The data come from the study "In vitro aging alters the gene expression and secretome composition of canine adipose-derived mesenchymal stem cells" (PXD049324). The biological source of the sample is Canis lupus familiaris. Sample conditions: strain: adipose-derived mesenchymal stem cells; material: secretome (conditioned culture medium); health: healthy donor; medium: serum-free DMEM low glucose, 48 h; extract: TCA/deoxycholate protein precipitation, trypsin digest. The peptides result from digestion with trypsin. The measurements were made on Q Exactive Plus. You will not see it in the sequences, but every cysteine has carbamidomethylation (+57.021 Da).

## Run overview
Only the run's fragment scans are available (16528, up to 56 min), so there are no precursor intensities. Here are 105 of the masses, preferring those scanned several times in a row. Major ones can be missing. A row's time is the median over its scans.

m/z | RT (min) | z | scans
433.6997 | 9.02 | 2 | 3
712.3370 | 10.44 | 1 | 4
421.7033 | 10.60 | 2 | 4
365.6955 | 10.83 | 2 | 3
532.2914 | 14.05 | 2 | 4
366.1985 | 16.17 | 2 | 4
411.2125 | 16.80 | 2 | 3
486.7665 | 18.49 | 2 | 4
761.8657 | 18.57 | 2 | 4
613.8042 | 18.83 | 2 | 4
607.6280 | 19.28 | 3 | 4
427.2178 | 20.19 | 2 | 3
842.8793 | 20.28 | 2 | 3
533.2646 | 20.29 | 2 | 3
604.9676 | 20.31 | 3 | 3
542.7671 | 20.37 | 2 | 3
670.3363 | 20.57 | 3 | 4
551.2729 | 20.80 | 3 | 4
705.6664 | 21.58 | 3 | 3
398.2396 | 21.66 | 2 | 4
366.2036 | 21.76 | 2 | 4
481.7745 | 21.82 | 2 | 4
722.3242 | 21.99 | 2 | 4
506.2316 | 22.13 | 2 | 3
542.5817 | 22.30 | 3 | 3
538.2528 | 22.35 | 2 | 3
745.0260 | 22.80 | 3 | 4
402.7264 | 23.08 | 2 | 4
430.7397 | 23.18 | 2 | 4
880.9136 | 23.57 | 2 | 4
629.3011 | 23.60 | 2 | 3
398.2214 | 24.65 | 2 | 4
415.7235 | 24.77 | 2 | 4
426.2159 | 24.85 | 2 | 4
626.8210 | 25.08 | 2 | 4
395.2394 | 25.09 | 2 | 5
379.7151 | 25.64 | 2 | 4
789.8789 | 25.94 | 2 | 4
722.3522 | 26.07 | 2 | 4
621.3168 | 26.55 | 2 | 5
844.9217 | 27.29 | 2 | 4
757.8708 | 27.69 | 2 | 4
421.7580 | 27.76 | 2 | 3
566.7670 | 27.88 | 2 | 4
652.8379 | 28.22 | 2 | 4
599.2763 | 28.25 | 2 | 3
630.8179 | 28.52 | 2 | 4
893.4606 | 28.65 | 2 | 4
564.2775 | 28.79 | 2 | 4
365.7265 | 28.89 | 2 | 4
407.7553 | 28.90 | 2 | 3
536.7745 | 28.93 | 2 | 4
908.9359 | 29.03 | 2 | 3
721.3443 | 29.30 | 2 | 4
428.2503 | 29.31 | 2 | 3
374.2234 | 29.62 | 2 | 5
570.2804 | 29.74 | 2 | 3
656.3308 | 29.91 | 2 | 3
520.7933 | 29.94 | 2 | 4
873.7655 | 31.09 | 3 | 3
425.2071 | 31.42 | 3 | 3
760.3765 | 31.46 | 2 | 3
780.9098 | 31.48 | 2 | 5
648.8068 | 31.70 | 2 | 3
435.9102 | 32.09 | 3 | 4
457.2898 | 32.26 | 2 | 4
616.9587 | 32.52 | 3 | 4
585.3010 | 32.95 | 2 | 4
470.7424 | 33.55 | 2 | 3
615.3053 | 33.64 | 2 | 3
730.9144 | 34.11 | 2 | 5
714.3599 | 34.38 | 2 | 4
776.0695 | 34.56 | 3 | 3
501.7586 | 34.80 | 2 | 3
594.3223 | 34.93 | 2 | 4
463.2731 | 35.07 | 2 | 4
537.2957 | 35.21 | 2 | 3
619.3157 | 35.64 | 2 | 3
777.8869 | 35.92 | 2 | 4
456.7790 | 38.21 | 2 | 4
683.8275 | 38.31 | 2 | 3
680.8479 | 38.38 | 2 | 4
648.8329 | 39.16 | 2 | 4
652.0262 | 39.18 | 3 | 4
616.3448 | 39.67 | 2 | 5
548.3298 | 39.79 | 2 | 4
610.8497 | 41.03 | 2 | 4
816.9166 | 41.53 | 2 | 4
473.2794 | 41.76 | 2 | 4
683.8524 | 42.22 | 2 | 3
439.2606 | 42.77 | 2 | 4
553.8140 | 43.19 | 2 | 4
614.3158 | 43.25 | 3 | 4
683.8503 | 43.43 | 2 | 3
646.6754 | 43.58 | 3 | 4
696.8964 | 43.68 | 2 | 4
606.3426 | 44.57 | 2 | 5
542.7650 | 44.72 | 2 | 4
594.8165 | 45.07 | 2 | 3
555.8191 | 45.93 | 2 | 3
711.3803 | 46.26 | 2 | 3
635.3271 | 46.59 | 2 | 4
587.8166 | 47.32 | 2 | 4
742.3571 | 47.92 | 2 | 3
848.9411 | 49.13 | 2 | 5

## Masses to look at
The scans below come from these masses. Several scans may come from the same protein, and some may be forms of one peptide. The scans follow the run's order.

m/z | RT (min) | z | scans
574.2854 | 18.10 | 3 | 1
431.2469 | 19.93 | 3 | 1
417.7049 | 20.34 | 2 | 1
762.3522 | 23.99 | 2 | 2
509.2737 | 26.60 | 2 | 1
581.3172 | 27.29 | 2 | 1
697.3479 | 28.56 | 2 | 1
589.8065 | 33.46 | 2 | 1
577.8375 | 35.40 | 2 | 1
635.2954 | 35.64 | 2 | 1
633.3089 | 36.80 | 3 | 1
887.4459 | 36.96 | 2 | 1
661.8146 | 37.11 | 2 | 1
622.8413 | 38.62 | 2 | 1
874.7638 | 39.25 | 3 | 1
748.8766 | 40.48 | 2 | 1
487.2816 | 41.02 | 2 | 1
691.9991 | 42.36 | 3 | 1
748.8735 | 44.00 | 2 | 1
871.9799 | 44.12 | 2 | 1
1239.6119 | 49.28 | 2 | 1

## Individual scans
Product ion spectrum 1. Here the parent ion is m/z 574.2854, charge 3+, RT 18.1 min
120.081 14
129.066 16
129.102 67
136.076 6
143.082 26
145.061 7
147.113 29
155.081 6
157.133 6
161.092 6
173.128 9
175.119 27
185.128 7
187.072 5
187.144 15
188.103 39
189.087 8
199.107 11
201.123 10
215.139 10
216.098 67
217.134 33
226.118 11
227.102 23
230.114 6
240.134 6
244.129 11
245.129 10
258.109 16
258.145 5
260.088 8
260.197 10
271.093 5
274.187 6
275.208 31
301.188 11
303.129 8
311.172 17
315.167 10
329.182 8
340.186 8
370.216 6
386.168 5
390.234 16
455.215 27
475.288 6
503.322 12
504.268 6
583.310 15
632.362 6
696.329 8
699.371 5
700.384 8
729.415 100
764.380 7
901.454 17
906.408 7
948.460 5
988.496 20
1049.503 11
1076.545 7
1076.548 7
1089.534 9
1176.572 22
Proposed peptide: NTISQSTSGDPEIDKK via the M+1 peak
Posterior probability: 0.99
From: Eukaryotic translation initiation factor 2A (EIF2A, A0A8C0MZ02)
Peak assignments: 129.102 y1-H2O, 145.061 SG internal, 147.113 y1, 161.092 ST-CO internal, 173.128 IS-CO internal, 187.144 TI-CO internal, 188.103 a2, 189.087 ST internal, 199.107 PE-CO internal, 201.123 IS internal, 215.139 TI internal, 216.098 b2, 227.102 PE internal, 244.129 DK internal, 260.088 SGD internal, 275.208 y2, 301.188 a3, 303.129 SQS internal, 311.172 b3-H2O, 329.182 b3, 340.186 PEI internal, 390.234 y3, 455.215 DPEI internal, 503.322 y4, 583.310 PEIDK internal, 632.362 y5, 729.415 y6, 901.454 y8, 988.496 y9, 1089.534 y10, 1176.572 y11

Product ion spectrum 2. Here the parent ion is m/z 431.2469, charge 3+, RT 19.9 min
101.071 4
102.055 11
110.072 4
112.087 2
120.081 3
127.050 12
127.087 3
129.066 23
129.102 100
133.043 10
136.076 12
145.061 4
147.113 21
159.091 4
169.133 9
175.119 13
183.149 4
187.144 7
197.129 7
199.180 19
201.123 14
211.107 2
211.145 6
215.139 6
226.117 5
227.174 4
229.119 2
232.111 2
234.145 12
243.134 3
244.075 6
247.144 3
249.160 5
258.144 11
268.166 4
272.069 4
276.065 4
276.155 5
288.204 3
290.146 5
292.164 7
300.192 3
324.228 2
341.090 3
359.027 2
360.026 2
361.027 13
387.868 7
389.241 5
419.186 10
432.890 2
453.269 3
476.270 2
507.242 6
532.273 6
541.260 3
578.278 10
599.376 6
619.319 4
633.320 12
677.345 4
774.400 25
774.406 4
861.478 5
Proposed peptide: IIYKPVASGESK
Posterior probability: 0.95
From: Collagen alpha-1(XII) chain (COL12A1, A0A8I3NL35)
Peak assignments: 102.055 Imm-E, 129.102 y1-H2O, 136.076 Imm-Y, 147.113 y1, 199.180 a2, 227.174 b2, 234.145 y2, 258.144 VAS internal, 268.166 PVA internal, 507.242 y5, 541.260 PVASGE internal, 578.278 y6, 677.345 y7, 774.400 y8

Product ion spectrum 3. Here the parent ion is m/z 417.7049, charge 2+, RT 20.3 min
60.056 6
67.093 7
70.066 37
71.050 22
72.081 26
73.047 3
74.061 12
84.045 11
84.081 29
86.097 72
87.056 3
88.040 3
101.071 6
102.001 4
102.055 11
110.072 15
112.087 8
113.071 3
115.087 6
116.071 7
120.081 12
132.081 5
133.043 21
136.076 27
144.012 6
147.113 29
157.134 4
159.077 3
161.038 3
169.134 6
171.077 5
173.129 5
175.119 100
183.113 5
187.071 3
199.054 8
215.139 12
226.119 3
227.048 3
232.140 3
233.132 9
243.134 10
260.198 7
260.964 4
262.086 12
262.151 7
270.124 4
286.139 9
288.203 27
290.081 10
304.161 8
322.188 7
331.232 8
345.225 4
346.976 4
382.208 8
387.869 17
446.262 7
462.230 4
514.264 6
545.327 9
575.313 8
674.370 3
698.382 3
Proposed peptide: CEVDALK
Posterior probability: 0.85
From: Vimentin (VIM, A0A8C0N8E3)
Peak assignments: 72.081 Imm-V, 84.045 Imm-E-H2O, 84.081 Imm-K-NH3, 86.097 Imm-L/I, 88.040 Imm-D, 102.055 Imm-E, 133.043 a1, 147.113 y1, 260.198 y2, 262.086 a2, 286.139 VDA internal, 290.081 b2, 331.232 y3, 446.262 y4, 545.327 y5, 674.370 y6

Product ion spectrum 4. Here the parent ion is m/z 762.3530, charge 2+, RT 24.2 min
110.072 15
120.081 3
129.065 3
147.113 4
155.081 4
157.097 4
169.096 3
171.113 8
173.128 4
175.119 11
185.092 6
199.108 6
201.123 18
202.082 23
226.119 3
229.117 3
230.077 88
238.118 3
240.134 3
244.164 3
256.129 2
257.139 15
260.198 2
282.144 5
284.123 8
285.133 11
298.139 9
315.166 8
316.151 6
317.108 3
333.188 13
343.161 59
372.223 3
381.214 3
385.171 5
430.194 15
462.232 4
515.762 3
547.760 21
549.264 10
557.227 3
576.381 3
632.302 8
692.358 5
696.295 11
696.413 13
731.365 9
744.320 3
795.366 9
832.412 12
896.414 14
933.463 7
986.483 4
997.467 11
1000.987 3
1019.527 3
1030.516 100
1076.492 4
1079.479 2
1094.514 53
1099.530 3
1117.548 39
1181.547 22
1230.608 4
Proposed peptide: NDLSPTTVM(+15.99)SEGTR
Posterior probability: 0.99
From: Biliverdin reductase B (BLVRB, A0A8P0PFF5)
Peak assignments: 157.097 SP-CO internal, 171.113 PT-CO internal, 173.128 LS-CO internal, 175.119 y1, 185.092 SP internal, 199.108 PT internal, 201.123 LS internal, 202.082 a2, 229.117 DL internal, 230.077 b2, 298.139 DLS-H2O internal, 315.166 a3, 316.151 DLS internal, 333.188 y3, 343.161 b3, 430.194 b4, 462.232 y4, 515.762 y10-CH4SO++, 547.760 y10++, 549.264 y5, 632.302 y6-CH4SO, 696.295 y6, 731.365 y7-CH4SO, 795.366 y7, 832.412 y8-CH4SO, 896.414 y8, 933.463 y9-CH4SO, 997.467 y9, 1030.516 y10-CH4SO, 1094.514 y10, 1117.548 y11-CH4SO, 1181.547 y11

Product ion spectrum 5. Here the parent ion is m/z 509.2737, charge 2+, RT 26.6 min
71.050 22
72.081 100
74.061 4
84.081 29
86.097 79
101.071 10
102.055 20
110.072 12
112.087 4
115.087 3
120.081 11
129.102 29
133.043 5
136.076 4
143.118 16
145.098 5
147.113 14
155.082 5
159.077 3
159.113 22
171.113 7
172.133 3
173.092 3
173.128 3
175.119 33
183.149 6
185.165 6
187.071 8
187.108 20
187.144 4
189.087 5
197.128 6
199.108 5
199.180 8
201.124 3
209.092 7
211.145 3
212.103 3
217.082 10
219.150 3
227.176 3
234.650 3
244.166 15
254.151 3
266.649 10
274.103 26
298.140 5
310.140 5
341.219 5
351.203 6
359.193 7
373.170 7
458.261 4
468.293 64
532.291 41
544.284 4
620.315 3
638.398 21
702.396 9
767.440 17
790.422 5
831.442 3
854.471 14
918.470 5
Proposed peptide: VSEGIPIM(+15.99)R
Posterior probability: 0.99
From: CD109 antigen (CD109, A0A5F4D8V4)
Peak assignments: 72.081 Imm-V, 86.097 Imm-L/I, 102.055 Imm-E, 112.087 Imm-R-NH3, 143.118 GI-CO internal, 159.077 EG-CO internal, 159.113 a2, 171.113 GI internal, 175.119 y1, 183.149 IP-CO internal, 187.071 EG internal, 187.108 b2, 189.087 SE-CO internal, 211.145 IP internal, 217.082 SE internal, 234.650 y4-CH4SO++, 266.649 y4++, 274.103 SEG internal, 298.140 b3-H2O, 373.170 b4, 468.293 y4-CH4SO, 532.291 y4, 638.398 y6-CH4SO, 702.396 y6, 767.440 y7-CH4SO, 831.442 y7, 854.471 y8-CH4SO, 918.470 y8

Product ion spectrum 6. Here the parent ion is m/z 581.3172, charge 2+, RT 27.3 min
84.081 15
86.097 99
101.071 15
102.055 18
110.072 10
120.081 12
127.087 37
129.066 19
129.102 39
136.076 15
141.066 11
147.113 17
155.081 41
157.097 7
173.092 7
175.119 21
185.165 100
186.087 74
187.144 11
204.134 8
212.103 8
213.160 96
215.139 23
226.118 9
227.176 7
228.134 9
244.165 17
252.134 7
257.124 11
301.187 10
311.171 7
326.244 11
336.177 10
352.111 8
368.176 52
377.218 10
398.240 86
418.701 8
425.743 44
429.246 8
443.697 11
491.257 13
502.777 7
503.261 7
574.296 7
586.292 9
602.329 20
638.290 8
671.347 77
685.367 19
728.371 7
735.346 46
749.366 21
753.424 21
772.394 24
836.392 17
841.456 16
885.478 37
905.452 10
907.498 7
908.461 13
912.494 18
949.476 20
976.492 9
Proposed peptide: VLLTPM(+15.99)TAGSR
Posterior probability: 0.99
From: Collagen alpha-1(XII) chain (COL12A1, A0A8I3NL35)
Peak assignments: 86.097 Imm-L/I, 175.119 y1, 185.165 a2, 213.160 b2, 326.244 b3, 336.177 y7-CH4SO++, 368.176 y7++, 418.701 y8++, 491.257 y5, 574.296 y6-CH4SO, 638.290 y6, 671.347 y7-CH4SO, 735.346 y7, 772.394 y8-CH4SO, 836.392 y8, 885.478 y9-CH4SO, 949.476 y9
Probable second peptide in the scan: GQAGVM(+15.99)GFPGPK/2 at m/z 581.29, with 147.113 y1, 186.087 b2, 244.165 y2, 257.124 b3, 301.187 y3, 398.240 y4, 602.329 y6, 749.366 y7, 905.452 y9, 976.492 y10

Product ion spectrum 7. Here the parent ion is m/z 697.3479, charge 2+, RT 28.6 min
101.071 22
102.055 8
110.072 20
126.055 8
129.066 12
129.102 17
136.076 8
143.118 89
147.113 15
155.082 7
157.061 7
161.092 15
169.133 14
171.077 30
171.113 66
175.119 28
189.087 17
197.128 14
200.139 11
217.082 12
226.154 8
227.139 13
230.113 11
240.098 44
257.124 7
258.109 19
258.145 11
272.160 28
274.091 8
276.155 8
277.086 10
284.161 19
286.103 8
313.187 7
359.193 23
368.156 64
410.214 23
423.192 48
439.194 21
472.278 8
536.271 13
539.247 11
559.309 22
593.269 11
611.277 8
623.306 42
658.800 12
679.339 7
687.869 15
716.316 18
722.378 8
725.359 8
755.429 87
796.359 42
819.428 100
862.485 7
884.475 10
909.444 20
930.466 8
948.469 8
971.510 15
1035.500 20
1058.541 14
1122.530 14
Proposed peptide: GLTSSEPVSIM(+15.99)EK
Posterior probability: 0.99
From: Collagen alpha-1(XII) chain (COL12A1, A0A8I3NL35)
Peak assignments: 102.055 Imm-E, 129.102 y1-H2O, 143.118 a2, 147.113 y1, 161.092 TS-CO internal, 169.133 PV-CO internal, 171.077 TS-H2O internal, 171.113 b2, 189.087 TS internal, 197.128 PV internal, 217.082 SE internal, 258.145 y2-H2O, 272.160 b3, 276.155 y2, 277.086 M(+15.99)E internal, 284.161 PVS internal, 359.193 b4, 410.214 y7++, 423.192 y3, 472.278 y4-CH4SO, 536.271 y4, 559.309 y5-CH4SO, 623.306 y5, 722.378 y6, 755.429 y7-CH4SO, 819.428 y7, 884.475 y8-CH4SO, 930.466 y8-H2O, 948.469 y8, 971.510 b10, 1035.500 y9, 1058.541 y10-CH4SO, 1122.530 y10

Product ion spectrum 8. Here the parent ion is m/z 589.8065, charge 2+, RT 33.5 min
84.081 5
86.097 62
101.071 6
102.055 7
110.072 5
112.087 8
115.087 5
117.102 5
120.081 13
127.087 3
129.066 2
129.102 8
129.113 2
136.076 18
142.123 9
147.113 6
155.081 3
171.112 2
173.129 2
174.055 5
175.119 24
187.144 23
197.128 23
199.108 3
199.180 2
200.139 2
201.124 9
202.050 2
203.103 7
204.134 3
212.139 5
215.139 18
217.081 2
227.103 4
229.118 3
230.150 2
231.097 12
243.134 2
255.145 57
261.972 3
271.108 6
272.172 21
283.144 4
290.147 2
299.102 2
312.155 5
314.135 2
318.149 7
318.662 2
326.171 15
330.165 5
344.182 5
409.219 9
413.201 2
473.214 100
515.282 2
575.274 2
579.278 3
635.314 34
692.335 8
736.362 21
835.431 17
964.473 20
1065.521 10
Proposed peptide: ITEVTPESFR
Posterior probability: 0.99
From: Collagen alpha-1(XII) chain (COL12A1, A0A8I3NL35)
Peak assignments: 86.097 Imm-L/I, 102.055 Imm-E, 112.087 Imm-R-NH3, 120.081 Imm-F, 129.113 Imm-R, 171.112 TP-CO internal, 173.129 VT-CO internal, 175.119 y1, 187.144 a2, 197.128 b2-H2O, 199.108 TP internal, 201.124 VT internal, 203.103 TE-CO internal, 215.139 b2, 217.081 ES internal, 227.103 PE internal, 229.118 EV internal, 231.097 TE internal, 312.155 TEV-H2O internal, 314.135 PES internal, 326.171 b3-H2O, 330.165 TEV internal, 344.182 b3, 409.219 y3, 635.314 y5, 736.362 y6, 835.431 y7, 964.473 y8, 1065.521 y9

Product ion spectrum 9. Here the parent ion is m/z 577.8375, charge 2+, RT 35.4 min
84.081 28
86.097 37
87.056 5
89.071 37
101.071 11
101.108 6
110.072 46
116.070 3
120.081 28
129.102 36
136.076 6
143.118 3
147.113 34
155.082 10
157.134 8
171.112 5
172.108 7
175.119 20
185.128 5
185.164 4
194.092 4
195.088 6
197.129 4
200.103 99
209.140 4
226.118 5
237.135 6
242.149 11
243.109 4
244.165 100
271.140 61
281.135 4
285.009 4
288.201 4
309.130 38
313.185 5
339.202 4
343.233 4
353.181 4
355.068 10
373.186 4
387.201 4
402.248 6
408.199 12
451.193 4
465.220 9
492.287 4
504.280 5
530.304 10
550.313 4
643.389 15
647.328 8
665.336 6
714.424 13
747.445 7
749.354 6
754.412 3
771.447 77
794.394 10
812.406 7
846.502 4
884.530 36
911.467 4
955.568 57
Proposed peptide: AQALGALQNIR
Posterior probability: 0.99
From: Collagen alpha-1(XII) chain (COL12A1, A0A8I3NL35)
Peak assignments: 86.097 Imm-L/I, 87.056 Imm-N, 101.071 Imm-Q, 143.118 LG-CO internal, 157.134 AL-CO internal, 171.112 LG internal, 172.108 a2, 175.119 y1, 185.128 AL internal, 200.103 b2, 242.149 LQ internal, 243.109 QN internal, 271.140 b3, 288.201 y2, 313.185 QAL internal, 402.248 y3, 530.304 y4, 643.389 y5, 714.424 y6, 771.447 y7, 884.530 y8, 955.568 y9
Probable second peptide in the scan: NGHVGISFVPK/2 at m/z 577.82, with 147.113 y1, 244.165 y2, 309.130 b3, 343.233 y3, 408.199 b4, 465.220 b5, 665.336 b7, 812.406 b8, 846.502 y8, 911.467 b9

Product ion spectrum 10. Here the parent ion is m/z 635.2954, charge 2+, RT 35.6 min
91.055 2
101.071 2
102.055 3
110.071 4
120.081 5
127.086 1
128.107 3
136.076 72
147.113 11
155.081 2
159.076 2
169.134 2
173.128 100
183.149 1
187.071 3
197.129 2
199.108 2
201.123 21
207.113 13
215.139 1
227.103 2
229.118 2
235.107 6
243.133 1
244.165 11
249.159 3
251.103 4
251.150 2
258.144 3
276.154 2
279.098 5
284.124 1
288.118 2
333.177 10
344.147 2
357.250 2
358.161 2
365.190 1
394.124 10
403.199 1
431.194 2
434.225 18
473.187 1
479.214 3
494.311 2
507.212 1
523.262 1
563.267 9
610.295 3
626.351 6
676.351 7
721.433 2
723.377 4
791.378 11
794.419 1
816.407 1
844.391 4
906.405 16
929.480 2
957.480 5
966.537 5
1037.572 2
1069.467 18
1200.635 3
Proposed peptide: SLYDDIETGEK
Posterior probability: 0.99
From: Collagen alpha-1(XII) chain (COL12A1, A0A8I3NL35)
Peak assignments: 102.055 Imm-E, 136.076 Imm-Y, 147.113 y1, 159.076 TG internal, 173.128 a2, 187.071 GE internal, 201.123 b2, 215.139 IE-CO internal, 229.118 DI internal, 243.133 IE internal, 251.103 YD-CO internal, 258.144 y2-H2O, 276.154 y2, 279.098 YD internal, 288.118 ETG internal, 333.177 y3, 344.147 DDI internal, 358.161 DIE internal, 394.124 YDD internal, 434.225 y4, 473.187 DDIE internal, 479.214 b4, 507.212 LYDD internal, 563.267 y5, 676.351 y6, 791.378 y7, 906.405 y8, 1069.467 y9

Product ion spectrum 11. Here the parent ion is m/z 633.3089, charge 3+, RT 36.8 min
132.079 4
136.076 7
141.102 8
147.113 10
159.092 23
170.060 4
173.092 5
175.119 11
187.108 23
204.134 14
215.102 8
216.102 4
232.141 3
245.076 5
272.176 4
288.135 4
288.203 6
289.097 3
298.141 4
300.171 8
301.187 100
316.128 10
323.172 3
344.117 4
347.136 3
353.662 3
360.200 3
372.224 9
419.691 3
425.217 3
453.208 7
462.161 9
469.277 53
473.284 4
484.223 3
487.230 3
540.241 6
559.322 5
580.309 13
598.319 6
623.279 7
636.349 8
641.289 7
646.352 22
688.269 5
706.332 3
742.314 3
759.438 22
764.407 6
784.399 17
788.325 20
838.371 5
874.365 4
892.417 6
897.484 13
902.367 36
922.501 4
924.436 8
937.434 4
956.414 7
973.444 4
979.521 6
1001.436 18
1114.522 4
Proposed peptide: DVTHSTM(+15.99)NVLWEPAPGK
Posterior probability: 0.99
From: Collagen alpha-1(XII) chain (COL12A1, A0A8I3NL35)
Peak assignments: 147.113 y1, 159.092 Imm-W, 187.108 a2, 204.134 y2, 215.102 b2, 272.176 LW-CO internal, 288.135 WE-CO internal, 298.141 b3-H2O, 300.171 LW internal, 301.187 y3, 316.128 WE internal, 323.172 PAPG internal, 372.224 y4, 425.217 a4, 453.208 b4, 469.277 y5, 540.241 b5, 580.309 y6-H2O, 598.319 y6, 623.279 b6-H2O, 641.289 b6, 784.399 y7, 788.325 b7, 838.371 b8-CH4SO, 897.484 y8, 902.367 b8, 937.434 b9-CH4SO, 973.444 a9, 979.521 y9-NH3, 1001.436 b9, 1114.522 b10
Probable second peptide in the scan: DGNGYISAAELR/2 at m/z 633.31, with 175.119 y1, 288.203 y2, 344.117 b4, 559.322 y5, 646.352 y6, 759.438 y7, 922.501 y8

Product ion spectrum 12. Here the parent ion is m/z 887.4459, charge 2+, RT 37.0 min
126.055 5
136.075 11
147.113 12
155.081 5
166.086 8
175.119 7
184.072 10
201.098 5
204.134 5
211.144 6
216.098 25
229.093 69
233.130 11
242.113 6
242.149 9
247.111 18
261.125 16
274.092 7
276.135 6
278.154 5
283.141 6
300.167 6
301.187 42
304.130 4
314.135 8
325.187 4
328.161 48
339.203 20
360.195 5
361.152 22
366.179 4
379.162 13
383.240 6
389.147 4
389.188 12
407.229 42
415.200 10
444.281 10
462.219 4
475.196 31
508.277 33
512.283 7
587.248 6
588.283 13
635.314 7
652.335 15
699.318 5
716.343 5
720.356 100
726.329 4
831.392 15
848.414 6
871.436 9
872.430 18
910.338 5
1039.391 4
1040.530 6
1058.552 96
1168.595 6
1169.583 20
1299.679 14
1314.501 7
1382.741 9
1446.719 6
Proposed peptide: NNVM(+15.99)LQPLQPDTPYK
Posterior probability: 0.99
From: Collagen alpha-1(XII) chain (COL12A1, A0A8I3NL35)
Peak assignments: 136.075 Imm-Y, 147.113 y1, 201.098 a2, 211.144 PL internal, 229.093 b2, 233.130 M(+15.99)L-CO internal, 242.149 LQ internal, 247.111 VM(+15.99) internal, 261.125 M(+15.99)L internal, 300.167 a3, 314.135 PDT internal, 328.161 b3, 339.203 LQP internal, 360.195 VM(+15.99)L internal, 361.152 NVM(+15.99) internal, 389.188 M(+15.99)LQ internal, 407.229 y3, 475.196 b4, 508.277 y4, 588.283 b5, 699.318 b6-NH3, 716.343 b6, 720.356 y6, 831.392 y7-NH3, 848.414 y7, 1058.552 y9, 1168.595 y10-H2O, 1169.583 y10-NH3, 1446.719 y12

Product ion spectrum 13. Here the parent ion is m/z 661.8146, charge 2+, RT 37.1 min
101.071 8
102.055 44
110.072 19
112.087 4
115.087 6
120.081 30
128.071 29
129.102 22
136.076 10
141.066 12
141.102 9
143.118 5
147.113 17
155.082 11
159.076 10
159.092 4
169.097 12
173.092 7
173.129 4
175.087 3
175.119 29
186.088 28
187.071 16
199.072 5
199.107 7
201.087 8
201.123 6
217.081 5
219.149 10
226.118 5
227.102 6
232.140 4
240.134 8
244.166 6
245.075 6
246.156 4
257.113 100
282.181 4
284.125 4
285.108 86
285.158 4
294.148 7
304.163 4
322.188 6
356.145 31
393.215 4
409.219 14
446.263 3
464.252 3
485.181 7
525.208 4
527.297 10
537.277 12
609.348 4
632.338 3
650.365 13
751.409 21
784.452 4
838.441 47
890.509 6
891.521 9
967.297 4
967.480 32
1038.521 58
Proposed peptide: (+26.02)-EEAESTLQSFR
Posterior probability: 0.90
From: Vimentin (VIM, A0A8C0N8E3)
Peak assignments: 101.071 Imm-Q, 102.055 Imm-E, 112.087 Imm-R-NH3, 120.081 Imm-F, 128.071 a1, 173.092 EA-CO internal, 175.119 y1, 199.072 ES-H2O internal, 201.087 EA internal, 217.081 ES internal, 257.113 a2, 285.108 b2, 322.188 y2, 356.145 b3, 409.219 y3, 537.277 y4, 650.365 y5, 751.409 y6, 838.441 y7, 967.480 y8, 1038.521 y9

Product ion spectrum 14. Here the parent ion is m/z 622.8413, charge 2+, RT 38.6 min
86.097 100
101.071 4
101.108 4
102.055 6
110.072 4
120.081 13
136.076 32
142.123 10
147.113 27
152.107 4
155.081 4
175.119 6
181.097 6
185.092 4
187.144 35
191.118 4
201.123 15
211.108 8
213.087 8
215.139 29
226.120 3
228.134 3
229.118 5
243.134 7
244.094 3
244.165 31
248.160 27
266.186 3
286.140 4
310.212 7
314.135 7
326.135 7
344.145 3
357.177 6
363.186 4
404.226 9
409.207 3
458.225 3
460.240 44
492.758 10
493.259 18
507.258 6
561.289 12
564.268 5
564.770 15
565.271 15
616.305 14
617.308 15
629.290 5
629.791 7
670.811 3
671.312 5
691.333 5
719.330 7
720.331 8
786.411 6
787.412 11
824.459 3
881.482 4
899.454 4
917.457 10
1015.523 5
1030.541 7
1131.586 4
Proposed peptide: ITLENLTPDTK
Posterior probability: 0.99
From: Collagen alpha-1(XII) chain (COL12A1, A0A8I3NL35)
Peak assignments: 86.097 Imm-L/I, 101.108 Imm-K, 102.055 Imm-E, 147.113 y1, 185.092 PD-CO internal, 187.144 a2, 213.087 PD internal, 215.139 b2, 228.134 NL internal, 243.134 LE internal, 244.094 EN internal, 248.160 y2, 310.212 b3-H2O, 314.135 TPD internal, 357.177 LEN internal, 363.186 y3, 458.225 TLEN internal, 460.240 y4, 507.258 y9-NH3++, 561.289 y5, 899.454 y8-H2O, 917.457 y8, 1030.541 y9, 1131.586 y10

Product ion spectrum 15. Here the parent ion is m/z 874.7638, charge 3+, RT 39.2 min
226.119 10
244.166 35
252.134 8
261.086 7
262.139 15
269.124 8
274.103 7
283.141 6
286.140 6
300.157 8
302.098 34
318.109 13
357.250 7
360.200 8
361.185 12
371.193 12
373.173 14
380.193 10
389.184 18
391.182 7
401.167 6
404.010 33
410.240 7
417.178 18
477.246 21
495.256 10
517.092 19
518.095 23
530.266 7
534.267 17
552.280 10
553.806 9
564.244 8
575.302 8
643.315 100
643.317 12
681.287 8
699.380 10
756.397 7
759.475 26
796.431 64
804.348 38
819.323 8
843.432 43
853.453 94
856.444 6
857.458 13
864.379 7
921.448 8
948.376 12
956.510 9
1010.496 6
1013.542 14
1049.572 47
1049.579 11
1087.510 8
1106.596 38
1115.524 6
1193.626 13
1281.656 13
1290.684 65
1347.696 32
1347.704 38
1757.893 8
Proposed peptide: GDTGPPGPQGPPGPQGPNGLSIPGEQGR via the M+1 peak
Posterior probability: 0.90
From: Collagen alpha-1(XII) chain (COL12A1, A0A8I3NL35)
Peak assignments: 274.103 b3, 360.200 y3, 564.244 b7-H2O, 643.315 y6, 756.397 y7, 843.432 y8, 864.379 b10, 956.510 y9, 1013.542 y10, 1087.510 a13, 1115.524 b13, 1281.656 y13, 1757.893 y18

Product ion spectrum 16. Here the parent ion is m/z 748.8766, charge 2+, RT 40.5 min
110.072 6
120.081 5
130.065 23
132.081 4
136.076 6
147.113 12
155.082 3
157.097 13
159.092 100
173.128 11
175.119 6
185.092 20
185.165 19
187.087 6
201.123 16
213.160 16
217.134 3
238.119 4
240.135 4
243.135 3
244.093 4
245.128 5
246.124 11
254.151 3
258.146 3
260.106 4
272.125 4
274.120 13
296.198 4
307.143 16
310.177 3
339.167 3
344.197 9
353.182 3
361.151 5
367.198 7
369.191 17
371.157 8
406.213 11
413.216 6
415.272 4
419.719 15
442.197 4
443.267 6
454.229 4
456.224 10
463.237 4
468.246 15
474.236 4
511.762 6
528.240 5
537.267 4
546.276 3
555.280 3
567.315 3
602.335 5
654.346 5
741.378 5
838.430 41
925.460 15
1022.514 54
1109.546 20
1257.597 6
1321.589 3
Proposed peptide: LSWSPSPSSVTGYK via the M+1 peak
Posterior probability: 0.99
From: Collagen alpha-1(XII) chain (COL12A1, A0A8I3NL35)
Peak assignments: 136.076 Imm-Y, 147.113 y1, 157.097 SP-CO internal, 159.092 Imm-W, 173.128 a2, 185.092 SP internal, 201.123 b2, 240.135 VTG-H2O internal, 246.124 SW-CO internal, 258.146 VTG internal, 272.125 SPS internal, 274.120 SW internal, 310.177 y2, 361.151 SWS internal, 367.198 y3, 369.191 b3-H2O, 419.719 y8++, 454.229 y9-H2O++, 456.224 b4-H2O, 463.237 y9++, 468.246 y4, 474.236 b4, 511.762 y10++, 546.276 y11-H2O++, 555.280 y11++, 567.315 y5, 654.346 y6, 741.378 y7, 838.430 y8, 925.460 y9, 1022.514 y10, 1109.546 y11

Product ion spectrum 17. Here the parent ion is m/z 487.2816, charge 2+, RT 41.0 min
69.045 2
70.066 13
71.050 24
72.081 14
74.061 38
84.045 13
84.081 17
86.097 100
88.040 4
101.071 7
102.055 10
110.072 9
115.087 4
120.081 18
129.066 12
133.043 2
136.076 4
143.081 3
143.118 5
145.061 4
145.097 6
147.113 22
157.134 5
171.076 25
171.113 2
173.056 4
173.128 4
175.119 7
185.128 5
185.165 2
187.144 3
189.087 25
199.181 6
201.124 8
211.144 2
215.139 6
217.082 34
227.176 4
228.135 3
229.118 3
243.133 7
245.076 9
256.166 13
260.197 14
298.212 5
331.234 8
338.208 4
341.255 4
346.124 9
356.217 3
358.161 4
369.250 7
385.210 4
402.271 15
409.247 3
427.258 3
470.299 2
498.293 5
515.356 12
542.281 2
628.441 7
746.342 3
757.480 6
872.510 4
Proposed peptide: TDELLAAIK
Posterior probability: 0.99
From: Collagen alpha-1(XII) chain (COL12A1, A0A8I3NL35)
Peak assignments: 74.061 a1, 84.045 Imm-E-H2O, 84.081 Imm-K-NH3, 86.097 Imm-L/I, 88.040 Imm-D, 102.055 Imm-E, 115.087 AA-CO internal, 143.081 AA internal, 147.113 y1, 157.134 LA-CO internal, 185.128 LA internal, 189.087 a2, 199.181 LL-CO internal, 215.139 EL-CO internal, 217.082 b2, 227.176 LL internal, 243.133 EL internal, 245.076 DE internal, 256.166 LAA internal, 260.197 y2, 298.212 LLA internal, 331.234 y3, 338.208 ELL-H2O internal, 346.124 b3, 356.217 ELL internal, 358.161 DEL internal, 369.250 LLAA internal, 402.271 y4, 427.258 ELLA internal, 515.356 y5, 628.441 y6, 757.480 y7, 872.510 y8

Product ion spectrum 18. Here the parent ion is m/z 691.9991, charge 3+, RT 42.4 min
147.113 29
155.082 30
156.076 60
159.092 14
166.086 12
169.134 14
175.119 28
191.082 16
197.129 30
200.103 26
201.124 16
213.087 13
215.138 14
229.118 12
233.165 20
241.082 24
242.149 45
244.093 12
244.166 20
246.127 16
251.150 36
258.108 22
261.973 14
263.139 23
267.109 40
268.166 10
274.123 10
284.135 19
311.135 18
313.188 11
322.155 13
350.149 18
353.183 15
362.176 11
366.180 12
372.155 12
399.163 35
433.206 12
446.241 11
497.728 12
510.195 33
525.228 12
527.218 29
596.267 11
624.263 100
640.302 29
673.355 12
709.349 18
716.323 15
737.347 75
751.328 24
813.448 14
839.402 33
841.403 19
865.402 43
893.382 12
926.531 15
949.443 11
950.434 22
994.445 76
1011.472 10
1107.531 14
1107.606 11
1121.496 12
Proposed peptide: LHDEEIQELQAQIQDQH
Posterior probability: 0.99
From: Vimentin (VIM, A0A8C0N8E3)
Peak assignments: 156.076 y1, 191.082 y3-H2O++, 200.103 QA internal, 242.149 IQ internal, 244.093 QD internal, 251.150 b2, 258.108 QE internal, 267.109 y2-NH3, 284.135 y2, 313.188 LQA internal, 366.180 b3, 399.163 y3, 433.206 b7++, 497.728 b8++, 510.195 y4-NH3, 527.218 y4, 596.267 a5, 624.263 b5, 640.302 y5, 709.349 a6, 737.347 b6, 839.402 y7, 865.402 b7, 949.443 y8-H2O, 950.434 y8-NH3, 994.445 b8, 1107.531 b9

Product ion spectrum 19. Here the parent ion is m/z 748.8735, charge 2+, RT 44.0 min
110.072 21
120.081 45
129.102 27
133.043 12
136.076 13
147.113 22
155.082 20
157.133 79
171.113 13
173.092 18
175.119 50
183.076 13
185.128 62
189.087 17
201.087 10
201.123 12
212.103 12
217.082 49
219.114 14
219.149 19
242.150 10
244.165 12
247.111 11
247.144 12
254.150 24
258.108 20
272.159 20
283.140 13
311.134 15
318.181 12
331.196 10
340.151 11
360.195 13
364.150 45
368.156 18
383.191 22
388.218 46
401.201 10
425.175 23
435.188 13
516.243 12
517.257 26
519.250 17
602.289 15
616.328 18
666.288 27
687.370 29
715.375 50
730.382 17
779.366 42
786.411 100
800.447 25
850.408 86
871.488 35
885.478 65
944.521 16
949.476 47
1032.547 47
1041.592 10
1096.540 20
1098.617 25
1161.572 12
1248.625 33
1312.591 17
Proposed peptide: ALSEFVALM(+15.99)NTER
Posterior probability: 0.99
From: CD109 antigen (CD109, A0A5F4D8V4)
Peak assignments: 120.081 Imm-F, 157.133 a2, 175.119 y1, 185.128 b2, 244.165 a3, 254.150 b3-H2O, 272.159 b3, 318.181 FVA internal, 364.150 SEF internal, 383.191 b4-H2O, 401.201 b4, 519.250 y4, 602.289 y5-CH4SO, 666.288 y5, 715.375 y6-CH4SO, 779.366 y6, 786.411 y7-CH4SO, 850.408 y7, 885.478 y8-CH4SO, 949.476 y8, 1032.547 y9-CH4SO, 1096.540 y9, 1248.625 y11-CH4SO

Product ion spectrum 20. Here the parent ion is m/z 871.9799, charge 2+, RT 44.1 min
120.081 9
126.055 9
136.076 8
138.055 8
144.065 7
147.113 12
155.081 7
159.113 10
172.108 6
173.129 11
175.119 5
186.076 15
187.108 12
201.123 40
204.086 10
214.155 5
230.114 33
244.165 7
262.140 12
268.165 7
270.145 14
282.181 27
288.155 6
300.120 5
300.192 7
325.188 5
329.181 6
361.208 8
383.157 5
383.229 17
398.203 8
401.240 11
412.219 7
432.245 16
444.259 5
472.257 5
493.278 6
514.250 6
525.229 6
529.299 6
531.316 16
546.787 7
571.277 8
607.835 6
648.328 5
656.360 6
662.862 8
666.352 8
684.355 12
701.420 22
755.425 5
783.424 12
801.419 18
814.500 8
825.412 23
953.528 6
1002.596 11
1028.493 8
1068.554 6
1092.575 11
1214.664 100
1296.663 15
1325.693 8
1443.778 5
Proposed peptide: ISVTQPDSTIGIVAVDK
Posterior probability: 0.99
From: CD109 antigen (CD109, A0A5F4D8V4)
Peak assignments: 147.113 y1, 159.113 SV-CO internal, 173.129 a2, 187.108 SV internal, 201.123 b2, 230.114 TQ internal, 262.140 y2, 270.145 SVT-H2O internal, 282.181 b3-H2O, 288.155 SVT internal, 300.120 PDS internal, 300.192 b3, 329.181 VTQ internal, 361.208 y3, 383.229 b4-H2O, 401.240 b4, 432.245 y4, 493.278 y10-NH3++, 514.250 PDSTI internal, 529.299 b5, 531.316 y5, 607.835 y12++, 662.862 y13-H2O++, 701.420 y7, 814.500 y8, 1214.664 y12, 1325.693 y13-NH3, 1443.778 y14

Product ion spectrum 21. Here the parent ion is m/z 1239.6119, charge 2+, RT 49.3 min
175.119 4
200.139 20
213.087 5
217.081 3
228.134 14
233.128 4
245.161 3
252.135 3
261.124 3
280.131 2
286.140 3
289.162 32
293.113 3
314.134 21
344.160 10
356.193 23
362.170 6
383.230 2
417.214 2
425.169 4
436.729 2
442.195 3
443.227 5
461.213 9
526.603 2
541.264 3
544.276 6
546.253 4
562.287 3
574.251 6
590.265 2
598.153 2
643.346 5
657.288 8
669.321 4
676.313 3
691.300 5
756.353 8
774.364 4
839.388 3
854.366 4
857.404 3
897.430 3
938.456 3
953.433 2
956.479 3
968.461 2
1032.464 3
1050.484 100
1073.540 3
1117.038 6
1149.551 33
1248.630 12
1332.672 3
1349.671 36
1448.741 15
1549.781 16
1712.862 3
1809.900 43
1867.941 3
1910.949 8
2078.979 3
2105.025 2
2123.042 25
Proposed peptide: NLQPDTPYTVTVVPVYTEGDGGR
Posterior probability: 0.99
From: Collagen alpha-1(XII) chain (COL12A1, A0A8I3NL35)
Peak assignments: 175.119 y1, 200.139 a2, 213.087 PD internal, 217.081 DT internal, 228.134 b2, 233.128 PY-CO internal, 261.124 PY internal, 289.162 y3, 314.134 PDT internal, 344.160 TPY-H2O internal, 356.193 b3, 362.170 TPY internal, 442.195 QPDT internal, 461.213 y5, 562.287 PYTVT internal, 574.251 PDTPY internal, 669.321 b6, 691.300 y7, 854.366 y8, 953.433 y9, 1050.484 y10, 1117.038 y21-H2O++, 1149.551 y11, 1248.630 y12, 1349.671 y13, 1448.741 y14, 1549.781 y15, 1712.862 y16, 1809.900 y17, 1910.949 y18, 2105.025 y20-H2O, 2123.042 y20

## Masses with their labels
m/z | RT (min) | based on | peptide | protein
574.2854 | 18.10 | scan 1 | NTISQSTSGDPEIDKK via the M+1 peak | EIF2A
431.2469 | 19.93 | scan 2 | IIYKPVASGESK | COL12A1
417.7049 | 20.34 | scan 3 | CEVDALK | VIM
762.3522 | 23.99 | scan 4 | NDLSPTTVM(+15.99)SEGTR | BLVRB
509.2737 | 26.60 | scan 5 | VSEGIPIM(+15.99)R | CD109
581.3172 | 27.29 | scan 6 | VLLTPM(+15.99)TAGSR | COL12A1
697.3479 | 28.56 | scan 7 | GLTSSEPVSIM(+15.99)EK | COL12A1
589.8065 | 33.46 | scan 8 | ITEVTPESFR | COL12A1
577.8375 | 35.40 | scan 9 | AQALGALQNIR | COL12A1
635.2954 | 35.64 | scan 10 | SLYDDIETGEK | COL12A1
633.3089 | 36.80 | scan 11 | DVTHSTM(+15.99)NVLWEPAPGK | COL12A1
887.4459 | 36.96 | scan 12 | NNVM(+15.99)LQPLQPDTPYK | COL12A1
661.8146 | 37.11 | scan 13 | (+26.02)-EEAESTLQSFR | VIM
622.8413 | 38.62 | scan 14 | ITLENLTPDTK | COL12A1
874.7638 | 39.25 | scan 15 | GDTGPPGPQGPPGPQGPNGLSIPGEQGR via the M+1 peak | COL12A1
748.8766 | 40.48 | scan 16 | LSWSPSPSSVTGYK via the M+1 peak | COL12A1
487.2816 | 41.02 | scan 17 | TDELLAAIK | COL12A1
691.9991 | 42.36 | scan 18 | LHDEEIQELQAQIQDQH | VIM
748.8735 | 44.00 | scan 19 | ALSEFVALM(+15.99)NTER | CD109
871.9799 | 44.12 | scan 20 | ISVTQPDSTIGIVAVDK | CD109
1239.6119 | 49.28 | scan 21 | NLQPDTPYTVTVVPVYTEGDGGR | COL12A1

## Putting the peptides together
- Scans 2, 6, 7, 8, 9, 10, 11, 12, 14, 15, 16, 17 and 21: 13 peptides of Collagen alpha-1(XII) chain (COL12A1, A0A8I3NL35). These scans cover residues 200-208, 352-376, 409-421, 755-766, 777-787, 941-951, 1577-1593, 1664-1673, 1903-1925, 2079-2093, 2386-2396 and 2781-2808 of its 3064 residues.
- Scans 3, 13 and 18: 3 peptides of Vimentin (VIM, A0A8C0N8E3). These scans cover residues 197-207, 237-253 and 328-334 of its 466 residues.
- Scans 5, 19 and 20: 3 peptides of CD109 antigen (CD109, A0A5F4D8V4). These scans cover residues 710-726, 1290-1298 and 1322-1334 of its 1577 residues.